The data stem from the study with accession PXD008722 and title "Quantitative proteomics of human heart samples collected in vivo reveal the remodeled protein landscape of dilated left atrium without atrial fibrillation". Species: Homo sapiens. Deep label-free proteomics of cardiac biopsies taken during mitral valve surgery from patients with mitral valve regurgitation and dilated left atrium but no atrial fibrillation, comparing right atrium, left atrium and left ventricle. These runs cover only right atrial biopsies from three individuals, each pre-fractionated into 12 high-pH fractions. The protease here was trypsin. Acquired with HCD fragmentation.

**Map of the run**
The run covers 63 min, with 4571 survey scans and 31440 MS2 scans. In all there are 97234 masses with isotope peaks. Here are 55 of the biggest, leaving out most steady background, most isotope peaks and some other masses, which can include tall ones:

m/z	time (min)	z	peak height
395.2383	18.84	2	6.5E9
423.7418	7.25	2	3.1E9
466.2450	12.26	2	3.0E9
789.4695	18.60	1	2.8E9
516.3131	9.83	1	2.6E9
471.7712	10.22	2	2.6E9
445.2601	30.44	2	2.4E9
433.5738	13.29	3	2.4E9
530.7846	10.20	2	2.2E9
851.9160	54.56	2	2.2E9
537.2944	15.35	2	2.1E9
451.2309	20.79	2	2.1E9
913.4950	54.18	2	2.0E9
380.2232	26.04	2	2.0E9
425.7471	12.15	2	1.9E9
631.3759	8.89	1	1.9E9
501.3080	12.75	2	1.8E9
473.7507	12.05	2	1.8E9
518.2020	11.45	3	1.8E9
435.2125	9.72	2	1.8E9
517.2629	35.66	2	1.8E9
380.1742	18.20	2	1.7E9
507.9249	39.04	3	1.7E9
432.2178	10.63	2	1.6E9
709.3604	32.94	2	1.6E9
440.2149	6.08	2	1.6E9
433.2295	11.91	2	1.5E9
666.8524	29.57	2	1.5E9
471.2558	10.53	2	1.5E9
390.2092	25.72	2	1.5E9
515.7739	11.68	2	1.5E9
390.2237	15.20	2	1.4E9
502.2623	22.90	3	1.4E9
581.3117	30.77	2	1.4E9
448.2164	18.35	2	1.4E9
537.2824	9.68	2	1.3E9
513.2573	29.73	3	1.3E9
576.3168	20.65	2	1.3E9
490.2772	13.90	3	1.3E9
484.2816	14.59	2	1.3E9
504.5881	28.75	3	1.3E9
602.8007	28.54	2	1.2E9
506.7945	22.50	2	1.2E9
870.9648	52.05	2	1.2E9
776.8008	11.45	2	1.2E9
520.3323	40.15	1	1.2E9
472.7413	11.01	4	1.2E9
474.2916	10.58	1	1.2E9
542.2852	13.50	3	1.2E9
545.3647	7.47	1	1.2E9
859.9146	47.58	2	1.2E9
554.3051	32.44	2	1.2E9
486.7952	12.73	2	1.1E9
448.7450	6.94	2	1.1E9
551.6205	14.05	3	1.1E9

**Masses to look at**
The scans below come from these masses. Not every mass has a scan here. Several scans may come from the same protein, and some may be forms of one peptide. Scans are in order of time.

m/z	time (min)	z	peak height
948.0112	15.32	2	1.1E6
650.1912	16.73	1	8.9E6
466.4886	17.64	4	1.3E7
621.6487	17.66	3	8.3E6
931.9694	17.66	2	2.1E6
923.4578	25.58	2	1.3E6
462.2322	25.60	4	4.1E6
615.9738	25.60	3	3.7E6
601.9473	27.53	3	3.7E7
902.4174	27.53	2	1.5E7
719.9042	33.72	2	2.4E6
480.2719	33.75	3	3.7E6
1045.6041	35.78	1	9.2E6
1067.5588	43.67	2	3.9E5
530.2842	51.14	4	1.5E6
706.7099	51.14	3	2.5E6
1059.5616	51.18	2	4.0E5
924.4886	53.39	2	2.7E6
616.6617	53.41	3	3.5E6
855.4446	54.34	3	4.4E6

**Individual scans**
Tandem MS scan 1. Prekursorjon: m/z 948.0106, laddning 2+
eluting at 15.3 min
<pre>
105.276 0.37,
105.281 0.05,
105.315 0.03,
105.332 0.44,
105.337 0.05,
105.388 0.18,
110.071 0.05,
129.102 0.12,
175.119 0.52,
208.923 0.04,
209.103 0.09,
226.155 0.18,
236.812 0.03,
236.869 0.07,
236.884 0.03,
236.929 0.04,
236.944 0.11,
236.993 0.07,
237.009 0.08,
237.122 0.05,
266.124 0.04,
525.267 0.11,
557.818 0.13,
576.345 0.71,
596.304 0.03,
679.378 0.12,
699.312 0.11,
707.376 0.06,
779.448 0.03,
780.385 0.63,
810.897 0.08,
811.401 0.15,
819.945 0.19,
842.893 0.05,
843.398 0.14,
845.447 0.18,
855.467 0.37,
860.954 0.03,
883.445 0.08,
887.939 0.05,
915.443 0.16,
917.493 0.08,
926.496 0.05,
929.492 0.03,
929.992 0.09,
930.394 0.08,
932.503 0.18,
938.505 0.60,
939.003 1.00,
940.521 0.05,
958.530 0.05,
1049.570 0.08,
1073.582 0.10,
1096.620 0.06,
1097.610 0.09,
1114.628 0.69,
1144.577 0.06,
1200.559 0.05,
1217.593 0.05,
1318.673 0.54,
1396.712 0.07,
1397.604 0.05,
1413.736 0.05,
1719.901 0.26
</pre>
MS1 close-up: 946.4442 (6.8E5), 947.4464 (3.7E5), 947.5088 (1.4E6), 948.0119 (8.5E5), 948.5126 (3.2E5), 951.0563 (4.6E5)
What it could be:
1) SPAPKPSDLRPGDVSSKR via the M+1 peak [fairly confident, 90%]
Protein: Caldesmon (CALD1, Q05682)
Interpreted peaks: 175.119 (y1) | 226.155 (internal-PK) | 525.267 (internal-PKPSD) | 557.818 (y10++) | 576.345 (y5) | 707.376 (y13++) | 780.385 (b8) | 819.945 (y15++) | 845.447 (y8) | 855.467 (y16++) | 938.505 (p-H2O++) | 939.003 (p-NH3++) | 1049.570 (b10) | 1096.620 (y10-H2O) | 1097.610 (y10-NH3) | 1114.628 (y10) | 1318.673 (b13) | 1396.712 (y13-NH3) | 1413.736 (y13) | 1719.901 (b17)

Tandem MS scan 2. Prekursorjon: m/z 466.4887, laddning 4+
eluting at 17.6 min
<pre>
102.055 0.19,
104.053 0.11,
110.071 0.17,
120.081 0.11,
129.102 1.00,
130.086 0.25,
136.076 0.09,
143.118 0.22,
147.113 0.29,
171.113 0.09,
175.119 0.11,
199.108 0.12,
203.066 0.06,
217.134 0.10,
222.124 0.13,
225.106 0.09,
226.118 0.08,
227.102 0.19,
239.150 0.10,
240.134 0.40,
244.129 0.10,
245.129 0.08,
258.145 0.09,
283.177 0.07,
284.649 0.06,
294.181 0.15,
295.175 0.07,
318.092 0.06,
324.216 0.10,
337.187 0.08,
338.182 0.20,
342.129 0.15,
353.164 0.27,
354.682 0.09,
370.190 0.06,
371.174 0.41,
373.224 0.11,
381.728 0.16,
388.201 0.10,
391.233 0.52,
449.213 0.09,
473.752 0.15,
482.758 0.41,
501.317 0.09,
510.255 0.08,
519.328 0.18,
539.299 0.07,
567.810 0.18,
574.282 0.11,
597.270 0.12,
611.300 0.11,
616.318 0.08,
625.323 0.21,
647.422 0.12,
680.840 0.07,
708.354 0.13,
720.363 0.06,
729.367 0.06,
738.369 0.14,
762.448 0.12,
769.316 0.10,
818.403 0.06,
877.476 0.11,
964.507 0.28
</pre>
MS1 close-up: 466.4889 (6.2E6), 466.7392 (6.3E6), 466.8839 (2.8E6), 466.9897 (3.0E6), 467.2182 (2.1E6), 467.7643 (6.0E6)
What it could be:
1) QKMPEDGLSDDKKPFK [confident, 99%]
Protein: Caldesmon (CALD1, Q05682)
Interpreted peaks: 102.055 (E immonium) | 104.053 (M immonium) | 120.081 (b2-H2O++) | 129.102 (y1-H2O) | 130.086 (y1-NH3) | 143.118 (internal-GL-CO) | 147.113 (y1) | 171.113 (internal-GL) | 199.108 (internal-PE-CO) | 203.066 (internal-SD) | 217.134 (internal-PF-CO) | 227.102 (internal-PE) | 239.150 (b2-H2O) | 240.134 (b2-NH3) | 244.129 (internal-DK) | 245.129 (internal-PF) | 258.145 (internal-GLS) | 294.181 (y2) | 318.092 (internal-SDD) | 324.216 (y5++) | 342.129 (internal-PED) | 370.190 (b3-H2O) | 371.174 (b3-NH3) | 373.224 (y3-H2O) | 381.728 (y6++) | 388.201 (b3) | 391.233 (y3) | 473.752 (y8-H2O++) | 482.758 (y8++) | 501.317 (y4-H2O) | 519.328 (y4) | 539.299 (y9++) | 567.810 (y10++) | 597.270 (b5-NH3) | 616.318 (y11-H2O++) | 625.323 (y11++) | 647.422 (y5) | 680.840 (y12-H2O++) | 729.367 (y13-H2O++) | 738.369 (y13++) | 762.448 (y6) | 769.316 (b7-NH3) | 877.476 (y7) | 964.507 (y8)

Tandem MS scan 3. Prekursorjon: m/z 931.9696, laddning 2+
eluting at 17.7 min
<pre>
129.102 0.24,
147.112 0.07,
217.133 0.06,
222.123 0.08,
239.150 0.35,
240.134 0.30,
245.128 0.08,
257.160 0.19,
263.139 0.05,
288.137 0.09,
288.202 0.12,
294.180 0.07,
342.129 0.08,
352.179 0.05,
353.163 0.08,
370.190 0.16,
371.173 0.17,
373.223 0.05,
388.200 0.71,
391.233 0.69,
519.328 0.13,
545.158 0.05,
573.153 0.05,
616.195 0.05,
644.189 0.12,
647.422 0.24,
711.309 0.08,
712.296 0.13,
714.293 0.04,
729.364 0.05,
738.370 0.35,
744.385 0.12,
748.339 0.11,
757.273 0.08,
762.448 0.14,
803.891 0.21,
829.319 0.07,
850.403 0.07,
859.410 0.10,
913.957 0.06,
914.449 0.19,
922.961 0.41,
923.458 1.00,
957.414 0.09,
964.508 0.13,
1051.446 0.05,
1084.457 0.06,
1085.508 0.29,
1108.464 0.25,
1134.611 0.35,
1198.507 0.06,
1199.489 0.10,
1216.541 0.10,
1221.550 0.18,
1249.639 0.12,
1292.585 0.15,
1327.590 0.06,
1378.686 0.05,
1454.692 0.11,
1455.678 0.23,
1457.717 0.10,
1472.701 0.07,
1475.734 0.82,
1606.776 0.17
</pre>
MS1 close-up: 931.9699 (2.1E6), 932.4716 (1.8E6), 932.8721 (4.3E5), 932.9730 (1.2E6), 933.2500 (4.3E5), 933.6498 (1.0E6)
Same neutral mass as scan 2, in a different charge state and at about the same time. Recurring here: scan 2's y1, y2, y3, y4, y5, y6, y8 and y13++.
What it could be:
1) QKMPEDGLSDDKKPFK [confident, 99%]
Protein: Caldesmon (CALD1, Q05682)
Interpreted peaks: 129.102 (y1-H2O) | 147.112 (y1) | 217.133 (internal-PF-CO) | 239.150 (b2-H2O) | 240.134 (b2-NH3) | 245.128 (internal-PF) | 257.160 (b2) | 294.180 (y2) | 342.129 (internal-PED) | 370.190 (b3-H2O) | 371.173 (b3-NH3) | 373.223 (y3-H2O) | 388.200 (b3) | 391.233 (y3) | 519.328 (y4) | 647.422 (y5) | 711.309 (b6-H2O) | 712.296 (b6-NH3) | 729.364 (y13-H2O++) | 738.370 (y13++) | 762.448 (y6) | 803.891 (y14++) | 850.403 (b15-NH3++) | 922.961 (p-H2O++) | 923.458 (p-NH3++) | 964.508 (y8) | 1084.457 (b10-NH3) | 1134.611 (y10) | 1198.507 (b11-H2O) | 1199.489 (b11-NH3) | 1249.639 (y11) | 1327.590 (b12-NH3) | 1378.686 (y12) | 1454.692 (b13-H2O) | 1455.678 (b13-NH3) | 1457.717 (y13-H2O) | 1472.701 (b13) | 1475.734 (y13) | 1606.776 (y14)

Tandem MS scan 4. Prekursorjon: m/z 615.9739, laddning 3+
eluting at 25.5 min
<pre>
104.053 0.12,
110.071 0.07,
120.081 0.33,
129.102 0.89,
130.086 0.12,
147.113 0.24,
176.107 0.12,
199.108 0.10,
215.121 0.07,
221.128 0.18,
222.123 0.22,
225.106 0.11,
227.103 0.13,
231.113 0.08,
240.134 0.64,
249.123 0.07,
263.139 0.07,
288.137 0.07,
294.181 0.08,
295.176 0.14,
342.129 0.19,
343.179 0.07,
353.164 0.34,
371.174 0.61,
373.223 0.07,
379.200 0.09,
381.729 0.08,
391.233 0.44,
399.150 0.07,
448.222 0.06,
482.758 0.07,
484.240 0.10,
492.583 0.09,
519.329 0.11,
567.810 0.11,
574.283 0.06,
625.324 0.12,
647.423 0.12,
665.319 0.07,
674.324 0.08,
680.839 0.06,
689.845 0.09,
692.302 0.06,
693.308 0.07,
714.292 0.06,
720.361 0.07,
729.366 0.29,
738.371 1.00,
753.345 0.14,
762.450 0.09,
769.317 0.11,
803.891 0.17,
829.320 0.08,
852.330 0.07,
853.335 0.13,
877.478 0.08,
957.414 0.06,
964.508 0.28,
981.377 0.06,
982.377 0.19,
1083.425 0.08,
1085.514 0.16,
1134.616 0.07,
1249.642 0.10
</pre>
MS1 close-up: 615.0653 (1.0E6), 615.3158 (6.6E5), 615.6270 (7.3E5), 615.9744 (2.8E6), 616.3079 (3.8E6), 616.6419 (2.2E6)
Relative to scan 3, the neutral mass is about 17.02 Da lighter. Recurring here: scan 3's y4, y5, y6, y8, y10, y11, y13++ and y14++. Shifted by that mass: that scan's b2 to 240.134, b3 to 371.174.
What it could be:
1) [-17.0265]-QKMPEDGLSDDKKPFK [confident, 99%]
Protein: Caldesmon (CALD1, Q05682)
Interpreted peaks: 104.053 (M immonium) | 120.081 (F immonium) | 129.102 (y1-H2O) | 130.086 (y1-NH3) | 147.113 (y1) | 199.108 (internal-PE-CO) | 222.123 (b2-H2O) | 227.103 (internal-PE) | 240.134 (b2) | 294.181 (y2) | 342.129 (internal-PED) | 343.179 (a3) | 353.164 (b3-H2O) | 371.174 (b3) | 373.223 (y3-H2O) | 381.729 (y6++) | 391.233 (y3) | 399.150 (internal-PEDG) | 482.758 (y8++) | 492.583 (y13+++) | 519.329 (y4) | 567.810 (y10++) | 625.324 (y11++) | 647.423 (y5) | 680.839 (y12-H2O++) | 689.845 (y12++) | 729.366 (y13-H2O++) | 738.371 (y13++) | 762.450 (y6) | 769.317 (b7) | 803.891 (y14++) | 877.478 (y7) | 964.508 (y8) | 1134.616 (y10) | 1249.642 (y11)

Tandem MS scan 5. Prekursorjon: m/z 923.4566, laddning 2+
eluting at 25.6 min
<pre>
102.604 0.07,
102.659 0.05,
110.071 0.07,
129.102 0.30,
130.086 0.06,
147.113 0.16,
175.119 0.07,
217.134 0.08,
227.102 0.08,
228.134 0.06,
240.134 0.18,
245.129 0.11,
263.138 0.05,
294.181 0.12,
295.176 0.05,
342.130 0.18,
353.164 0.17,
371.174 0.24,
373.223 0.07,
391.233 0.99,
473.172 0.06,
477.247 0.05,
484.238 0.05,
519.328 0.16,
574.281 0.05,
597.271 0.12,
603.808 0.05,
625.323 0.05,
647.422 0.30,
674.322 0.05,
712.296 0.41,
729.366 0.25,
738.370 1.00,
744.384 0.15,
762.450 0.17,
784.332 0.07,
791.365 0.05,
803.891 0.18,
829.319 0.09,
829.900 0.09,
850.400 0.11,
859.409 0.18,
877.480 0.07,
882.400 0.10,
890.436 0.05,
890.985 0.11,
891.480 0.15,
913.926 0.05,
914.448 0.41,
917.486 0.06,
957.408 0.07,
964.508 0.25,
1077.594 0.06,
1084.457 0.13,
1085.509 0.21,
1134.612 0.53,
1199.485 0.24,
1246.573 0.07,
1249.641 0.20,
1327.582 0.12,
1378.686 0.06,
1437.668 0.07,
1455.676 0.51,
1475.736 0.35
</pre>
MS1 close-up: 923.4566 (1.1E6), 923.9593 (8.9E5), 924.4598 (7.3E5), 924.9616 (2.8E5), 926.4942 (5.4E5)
Same neutral mass as scan 4, at another charge and at about the same time. Shared peaks include scan 4's y6, y7, y8, y10, y11, y11++, y13++ and y14++.
What it could be:
1) [-17.0265]-QKMPEDGLSDDKKPFK [confident, 99%]
Protein: Caldesmon (CALD1, Q05682)
Interpreted peaks: 129.102 (y1-H2O) | 130.086 (y1-NH3) | 147.113 (y1) | 217.134 (internal-PF-CO) | 227.102 (internal-PE) | 240.134 (b2) | 245.129 (internal-PF) | 294.181 (y2) | 342.130 (internal-PED) | 353.164 (b3-H2O) | 371.174 (b3) | 373.223 (y3-H2O) | 391.233 (y3) | 473.172 (internal-MPED) | 519.328 (y4) | 597.271 (b5) | 625.323 (y11++) | 647.422 (y5) | 712.296 (b6) | 729.366 (y13-H2O++) | 738.370 (y13++) | 762.450 (y6) | 803.891 (y14++) | 850.400 (b15++) | 877.480 (y7) | 882.400 (b8) | 914.448 (p-H2O++) | 964.508 (y8) | 1077.594 (y9) | 1084.457 (b10) | 1134.612 (y10) | 1199.485 (b11) | 1249.641 (y11) | 1327.582 (b12) | 1378.686 (y12) | 1437.668 (b13-H2O) | 1455.676 (b13) | 1475.736 (y13)

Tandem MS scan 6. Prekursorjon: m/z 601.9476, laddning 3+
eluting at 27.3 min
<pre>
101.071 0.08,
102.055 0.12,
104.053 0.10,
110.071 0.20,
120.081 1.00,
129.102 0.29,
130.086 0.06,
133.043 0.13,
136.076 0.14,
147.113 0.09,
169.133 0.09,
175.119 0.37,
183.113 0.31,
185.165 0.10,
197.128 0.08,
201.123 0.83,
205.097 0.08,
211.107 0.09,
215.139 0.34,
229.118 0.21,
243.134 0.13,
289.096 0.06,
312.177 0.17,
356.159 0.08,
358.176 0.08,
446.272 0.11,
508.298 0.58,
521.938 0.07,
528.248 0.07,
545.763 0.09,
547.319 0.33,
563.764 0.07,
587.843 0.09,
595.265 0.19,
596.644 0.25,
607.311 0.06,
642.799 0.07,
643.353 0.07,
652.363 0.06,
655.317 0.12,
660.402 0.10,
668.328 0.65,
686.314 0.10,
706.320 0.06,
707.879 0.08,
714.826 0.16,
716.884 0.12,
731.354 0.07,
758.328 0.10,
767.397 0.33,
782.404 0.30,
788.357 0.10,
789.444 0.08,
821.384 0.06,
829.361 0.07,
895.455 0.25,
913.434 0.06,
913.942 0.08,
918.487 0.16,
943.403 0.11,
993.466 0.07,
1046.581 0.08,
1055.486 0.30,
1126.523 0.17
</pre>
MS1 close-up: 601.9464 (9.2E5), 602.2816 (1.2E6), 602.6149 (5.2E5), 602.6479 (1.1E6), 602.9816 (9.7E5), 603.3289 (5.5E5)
What it could be:
1) EVFGSGTAC[+57.0215]QVC[+57.0215]PVHR [confident, 99%]
Protein: Branched-chain-amino-acid aminotransferase, mitochondrial (BCAT2, O15382)
Interpreted peaks: 101.071 (Q immonium) | 102.055 (a1) | 110.071 (H immonium) | 120.081 (F immonium) | 133.043 (C(cam) immonium) | 169.133 (internal-PV-CO) | 175.119 (y1) | 197.128 (internal-PV) | 201.123 (a2) | 205.097 (internal-FG) | 211.107 (b2-H2O) | 229.118 (b2) | 289.096 (internal-C[+57.0215]Q) | 312.177 (y2) | 358.176 (b3-H2O) | 508.298 (y4) | 528.248 (y8++) | 563.764 (y9++) | 642.799 (y11++) | 668.328 (y5) | 686.314 (y12++) | 714.826 (y13++) | 767.397 (y6) | 788.357 (y14++) | 895.455 (y7) | 1055.486 (y8) | 1126.523 (y9)
Probable co-eluting peptide: ELMEEKKEEITGTLR (3+), giving 243.134 (b2) | 446.272 (y4) | 547.319 (y5) | 660.402 (y6) | 789.444 (y7) | 918.487 (y8) | 1046.581 (y9)

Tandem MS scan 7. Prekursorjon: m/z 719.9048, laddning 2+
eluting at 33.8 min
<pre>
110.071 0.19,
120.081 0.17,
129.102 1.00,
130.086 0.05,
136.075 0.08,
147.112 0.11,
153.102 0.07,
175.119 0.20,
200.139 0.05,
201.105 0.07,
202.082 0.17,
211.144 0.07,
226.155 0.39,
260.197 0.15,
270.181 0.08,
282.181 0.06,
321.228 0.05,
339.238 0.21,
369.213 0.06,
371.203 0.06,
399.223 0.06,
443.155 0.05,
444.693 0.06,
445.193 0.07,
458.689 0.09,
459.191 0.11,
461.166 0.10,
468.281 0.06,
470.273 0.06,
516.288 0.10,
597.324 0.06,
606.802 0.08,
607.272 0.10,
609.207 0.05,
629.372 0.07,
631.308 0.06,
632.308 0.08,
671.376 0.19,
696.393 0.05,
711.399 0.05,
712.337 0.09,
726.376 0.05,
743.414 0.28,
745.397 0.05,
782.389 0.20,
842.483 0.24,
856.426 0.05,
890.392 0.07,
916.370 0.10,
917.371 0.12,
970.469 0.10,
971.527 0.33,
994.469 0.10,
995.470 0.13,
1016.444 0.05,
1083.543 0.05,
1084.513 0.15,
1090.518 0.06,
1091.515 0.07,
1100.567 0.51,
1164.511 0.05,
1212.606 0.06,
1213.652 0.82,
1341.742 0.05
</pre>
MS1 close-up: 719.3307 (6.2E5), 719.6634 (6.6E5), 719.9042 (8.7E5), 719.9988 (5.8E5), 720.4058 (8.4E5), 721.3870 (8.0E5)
What it could be:
1) PKLEEVNLNNIR [confident, 99%]
Protein: Tropomodulin-1 (TMOD1, P28289)
Interpreted peaks: 175.119 (y1) | 226.155 (b2) | 321.228 (b3-H2O) | 339.238 (b3) | 468.281 (b4) | 516.288 (y4) | 597.324 (b5) | 629.372 (y5) | 671.376 (y11++) | 696.393 (b6) | 743.414 (y6) | 842.483 (y7) | 971.527 (y8) | 1083.543 (y9-NH3) | 1100.567 (y9) | 1213.652 (y10) | 1341.742 (y11)

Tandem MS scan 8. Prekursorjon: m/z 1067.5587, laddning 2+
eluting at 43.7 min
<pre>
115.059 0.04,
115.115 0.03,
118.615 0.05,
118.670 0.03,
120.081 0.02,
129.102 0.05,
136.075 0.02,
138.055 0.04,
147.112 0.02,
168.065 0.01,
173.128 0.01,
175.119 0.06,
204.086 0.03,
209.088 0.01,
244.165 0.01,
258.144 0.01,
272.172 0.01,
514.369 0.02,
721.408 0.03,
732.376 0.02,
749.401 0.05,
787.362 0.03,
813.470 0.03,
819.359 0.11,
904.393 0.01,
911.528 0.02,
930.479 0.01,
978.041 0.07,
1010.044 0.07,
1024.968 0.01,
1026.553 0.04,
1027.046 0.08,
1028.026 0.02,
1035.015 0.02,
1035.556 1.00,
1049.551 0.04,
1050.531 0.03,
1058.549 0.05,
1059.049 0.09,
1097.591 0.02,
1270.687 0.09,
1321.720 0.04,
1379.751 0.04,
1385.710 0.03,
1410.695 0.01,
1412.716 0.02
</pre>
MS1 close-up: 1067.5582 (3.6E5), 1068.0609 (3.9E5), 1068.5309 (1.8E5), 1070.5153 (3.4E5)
What it could be:
1) DRNLHIPTM[+15.9949]ENGPELILR [fairly confident, 90%]
Protein: Branched-chain-amino-acid aminotransferase, mitochondrial (BCAT2, O15382)
Interpreted peaks: 175.119 (y1) | 514.369 (y4) | 721.408 (a6) | 732.376 (b6-NH3) | 749.401 (b6) | 911.528 (y8) | 930.479 (b8-NH3) | 978.041 (y17-CH4SO++) | 1010.044 (y17++) | 1035.556 (p-CH4SO++) | 1058.549 (p-H2O++) | 1059.049 (p-NH3++) | 1385.710 (y12)

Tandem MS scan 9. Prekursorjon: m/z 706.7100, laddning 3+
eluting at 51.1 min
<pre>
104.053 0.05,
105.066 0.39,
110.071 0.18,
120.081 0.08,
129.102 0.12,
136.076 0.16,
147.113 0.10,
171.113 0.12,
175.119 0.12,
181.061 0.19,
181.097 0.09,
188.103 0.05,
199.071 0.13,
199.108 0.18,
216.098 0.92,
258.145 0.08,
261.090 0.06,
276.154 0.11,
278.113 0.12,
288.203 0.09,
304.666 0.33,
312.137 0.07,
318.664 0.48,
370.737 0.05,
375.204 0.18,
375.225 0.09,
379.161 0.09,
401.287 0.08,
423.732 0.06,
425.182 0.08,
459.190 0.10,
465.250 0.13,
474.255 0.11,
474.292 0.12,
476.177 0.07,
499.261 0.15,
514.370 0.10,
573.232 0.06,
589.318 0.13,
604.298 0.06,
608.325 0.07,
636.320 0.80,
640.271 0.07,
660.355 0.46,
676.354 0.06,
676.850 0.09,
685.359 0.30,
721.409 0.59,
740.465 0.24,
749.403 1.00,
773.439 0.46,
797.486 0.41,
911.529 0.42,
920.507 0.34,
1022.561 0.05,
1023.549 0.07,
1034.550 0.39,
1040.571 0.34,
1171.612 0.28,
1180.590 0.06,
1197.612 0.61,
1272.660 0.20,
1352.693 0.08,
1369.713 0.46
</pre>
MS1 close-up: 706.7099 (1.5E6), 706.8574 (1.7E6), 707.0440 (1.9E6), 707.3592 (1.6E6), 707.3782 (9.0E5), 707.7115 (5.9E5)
Against scan 8, this peptide measures about 15.99 Da lighter. Shared peaks include that scan's b6, y1, y4 and y8. Moved by the same mass: scan 8's y12 to 1369.713.
What it could be:
1) DRNLHIPTMENGPELILR [confident, 99%]
Protein: Branched-chain-amino-acid aminotransferase, mitochondrial (BCAT2, O15382)
Interpreted peaks: 104.053 (M immonium) | 110.071 (H immonium) | 171.113 (internal-PT-CO) | 175.119 (y1) | 181.097 (internal-PT-H2O) | 199.108 (internal-PT) | 261.090 (internal-ME) | 288.203 (y2) | 318.664 (b5++) | 370.737 (y6++) | 375.204 (b6++) | 401.287 (y3) | 423.732 (b7++) | 459.190 (internal-PTME) | 465.250 (b8-H2O++) | 474.255 (b8++) | 476.177 (internal-TMEN) | 499.261 (b4) | 514.370 (y4) | 573.232 (internal-PTMEN) | 604.298 (b10++) | 608.325 (a5) | 636.320 (b5) | 676.354 (y12-H2O++) | 676.850 (y12-NH3++) | 685.359 (y12++) | 721.409 (a6) | 740.465 (y6) | 749.403 (b6) | 797.486 (y7) | 911.529 (y8) | 1022.561 (y9-H2O) | 1023.549 (y9-NH3) | 1040.571 (y9) | 1171.612 (y10) | 1272.660 (y11) | 1352.693 (y12-NH3) | 1369.713 (y12)

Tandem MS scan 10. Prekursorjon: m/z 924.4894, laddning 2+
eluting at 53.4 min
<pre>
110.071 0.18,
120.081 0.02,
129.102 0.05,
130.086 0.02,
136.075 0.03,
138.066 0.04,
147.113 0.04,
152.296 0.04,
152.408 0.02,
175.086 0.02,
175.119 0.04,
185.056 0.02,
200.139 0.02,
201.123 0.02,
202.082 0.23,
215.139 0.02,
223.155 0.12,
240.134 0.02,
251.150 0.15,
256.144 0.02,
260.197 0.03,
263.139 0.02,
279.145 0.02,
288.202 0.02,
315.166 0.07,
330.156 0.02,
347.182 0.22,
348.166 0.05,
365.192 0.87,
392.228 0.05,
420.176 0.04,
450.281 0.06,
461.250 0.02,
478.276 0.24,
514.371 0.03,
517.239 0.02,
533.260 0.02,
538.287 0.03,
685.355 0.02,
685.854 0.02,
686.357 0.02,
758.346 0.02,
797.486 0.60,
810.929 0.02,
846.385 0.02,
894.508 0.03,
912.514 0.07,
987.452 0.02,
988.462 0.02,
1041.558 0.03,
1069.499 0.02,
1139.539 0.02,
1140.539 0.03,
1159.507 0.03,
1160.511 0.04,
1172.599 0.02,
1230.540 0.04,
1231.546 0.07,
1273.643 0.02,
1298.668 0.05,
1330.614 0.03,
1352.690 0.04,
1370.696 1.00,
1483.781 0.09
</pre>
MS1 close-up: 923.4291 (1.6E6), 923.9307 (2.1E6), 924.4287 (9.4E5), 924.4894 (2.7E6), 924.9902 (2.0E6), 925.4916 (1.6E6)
Against scan 9, the neutral mass is about 270.14 Da lighter. The peaks in common include that scan's y1, y2, y4 and y7.
What it could be:
1) NLHIPTMEN[+0.9840]GPELILR [confident, 99%]
Protein: Branched-chain-amino-acid aminotransferase, mitochondrial (BCAT2, O15382)
Interpreted peaks: 110.071 (H immonium) | 175.119 (y1) | 200.139 (a2) | 223.155 (internal-LH-CO) | 251.150 (internal-LH) | 288.202 (y2) | 347.182 (b3-H2O) | 348.166 (b3-NH3) | 365.192 (b3) | 450.281 (a4) | 461.250 (b4-NH3) | 478.276 (b4) | 514.371 (y4) | 517.239 (b9-H2O++) | 685.854 (y12++) | 686.357 (y12++ isotope) | 797.486 (y7) | 810.929 (y14++) | 894.508 (y8-H2O) | 912.514 (y8) | 1041.558 (y9) | 1172.599 (y10) | 1273.643 (y11) | 1352.690 (y12-H2O) | 1370.696 (y12) | 1483.781 (y13)

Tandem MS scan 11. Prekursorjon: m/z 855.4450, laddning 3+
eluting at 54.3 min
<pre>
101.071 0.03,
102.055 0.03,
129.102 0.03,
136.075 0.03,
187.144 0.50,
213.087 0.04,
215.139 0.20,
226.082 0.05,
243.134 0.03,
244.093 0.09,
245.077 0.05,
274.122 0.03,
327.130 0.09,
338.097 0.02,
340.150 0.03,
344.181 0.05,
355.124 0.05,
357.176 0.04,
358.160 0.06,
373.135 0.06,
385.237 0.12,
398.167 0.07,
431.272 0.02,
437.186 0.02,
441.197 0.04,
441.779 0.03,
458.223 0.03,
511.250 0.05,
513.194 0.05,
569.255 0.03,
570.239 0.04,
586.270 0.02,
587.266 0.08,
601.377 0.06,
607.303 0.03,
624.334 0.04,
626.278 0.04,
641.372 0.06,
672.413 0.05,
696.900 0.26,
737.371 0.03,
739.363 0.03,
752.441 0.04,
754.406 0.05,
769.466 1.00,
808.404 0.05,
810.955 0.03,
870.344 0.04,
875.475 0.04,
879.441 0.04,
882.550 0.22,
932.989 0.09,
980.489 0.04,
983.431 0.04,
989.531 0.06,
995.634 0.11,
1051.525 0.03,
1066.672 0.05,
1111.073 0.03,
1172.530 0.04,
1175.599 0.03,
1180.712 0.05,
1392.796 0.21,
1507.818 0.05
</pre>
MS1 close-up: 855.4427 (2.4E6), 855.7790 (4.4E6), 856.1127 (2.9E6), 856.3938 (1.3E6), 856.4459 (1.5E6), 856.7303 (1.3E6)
What it could be:
1) TLENELDELDPDNALLPAGLRQK [confident, 99%]
Protein: Tropomodulin-1 (TMOD1, P28289)
Interpreted peaks: 101.071 (Q immonium) | 102.055 (E immonium) | 129.102 (y1-H2O) | 187.144 (a2) | 213.087 (internal-DP) | 215.139 (b2) | 226.082 (internal-EN-H2O) | 243.134 (internal-LE) | 244.093 (internal-EN) | 245.077 (internal-DE) | 327.130 (internal-PDN) | 340.150 (internal-ELD-H2O) | 344.181 (b3) | 355.124 (internal-ENE-H2O) | 357.176 (internal-LEN) | 358.160 (internal-ELD) | 373.135 (internal-ENE) | 385.237 (y7++) | 398.167 (internal-PDNA) | 431.272 (y3) | 441.197 (b4-NH3) | 441.779 (y8++) | 458.223 (b4) | 511.250 (internal-PDNAL) | 569.255 (b5-H2O) | 570.239 (b5-NH3) | 587.266 (b5) | 601.377 (y5) | 624.334 (internal-PDNALL) | 672.413 (y6) | 696.900 (y13++) | 752.441 (y7-NH3) | 754.406 (y14++) | 769.466 (y7) | 810.955 (y15++) | 875.475 (y16++) | 882.550 (y8) | 932.989 (y17++) | 989.531 (y18++) | 995.634 (y9) | 1066.672 (y10) | 1111.073 (y20++) | 1172.530 (b10) | 1175.599 (y21++) | 1180.712 (y11) | 1392.796 (y13) | 1507.818 (y14)

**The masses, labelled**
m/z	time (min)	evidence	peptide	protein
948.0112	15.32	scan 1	SPAPKPSDLRPGDVSSKR via the M+1 peak	CALD1
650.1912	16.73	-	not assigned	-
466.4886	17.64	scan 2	QKMPEDGLSDDKKPFK	CALD1
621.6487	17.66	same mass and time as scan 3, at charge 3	QKMPEDGLSDDKKPFK	CALD1
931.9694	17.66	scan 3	QKMPEDGLSDDKKPFK	CALD1
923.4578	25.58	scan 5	[-17.0265]-QKMPEDGLSDDKKPFK	CALD1
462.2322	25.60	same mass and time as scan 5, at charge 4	[-17.0265]-QKMPEDGLSDDKKPFK	CALD1
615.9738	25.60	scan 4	[-17.0265]-QKMPEDGLSDDKKPFK	CALD1
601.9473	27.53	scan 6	EVFGSGTAC[+57.0215]QVC[+57.0215]PVHR	BCAT2
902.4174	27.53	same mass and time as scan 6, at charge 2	EVFGSGTAC[+57.0215]QVC[+57.0215]PVHR	BCAT2
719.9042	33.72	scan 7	PKLEEVNLNNIR	TMOD1
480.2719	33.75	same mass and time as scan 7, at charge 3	PKLEEVNLNNIR	TMOD1
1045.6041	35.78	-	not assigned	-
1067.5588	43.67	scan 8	DRNLHIPTM[+15.9949]ENGPELILR	BCAT2
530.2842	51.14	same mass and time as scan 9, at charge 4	DRNLHIPTMENGPELILR	BCAT2
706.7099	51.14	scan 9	DRNLHIPTMENGPELILR	BCAT2
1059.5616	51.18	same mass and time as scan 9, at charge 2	DRNLHIPTMENGPELILR	BCAT2
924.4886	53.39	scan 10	NLHIPTMEN[+0.9840]GPELILR	BCAT2
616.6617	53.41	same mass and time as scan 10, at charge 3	NLHIPTMEN[+0.9840]GPELILR	BCAT2
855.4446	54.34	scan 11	TLENELDELDPDNALLPAGLRQK	TMOD1

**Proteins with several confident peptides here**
- Scans 1, 2, 3, 4 and 5: 2 peptides of Caldesmon (CALD1, Q05682). These scans cover residues 620-635 and 759-776 of its 793 residues.
- Scans 6, 8, 9 and 10: 3 peptides of Branched-chain-amino-acid aminotransferase, mitochondrial (BCAT2, O15382). These scans cover residues 334-349 and 354-371 of its 392 residues.
- Scans 7 and 11: 2 peptides of Tropomodulin-1 (TMOD1, P28289). These scans cover residues 29-51 and 195-206 of its 359 residues.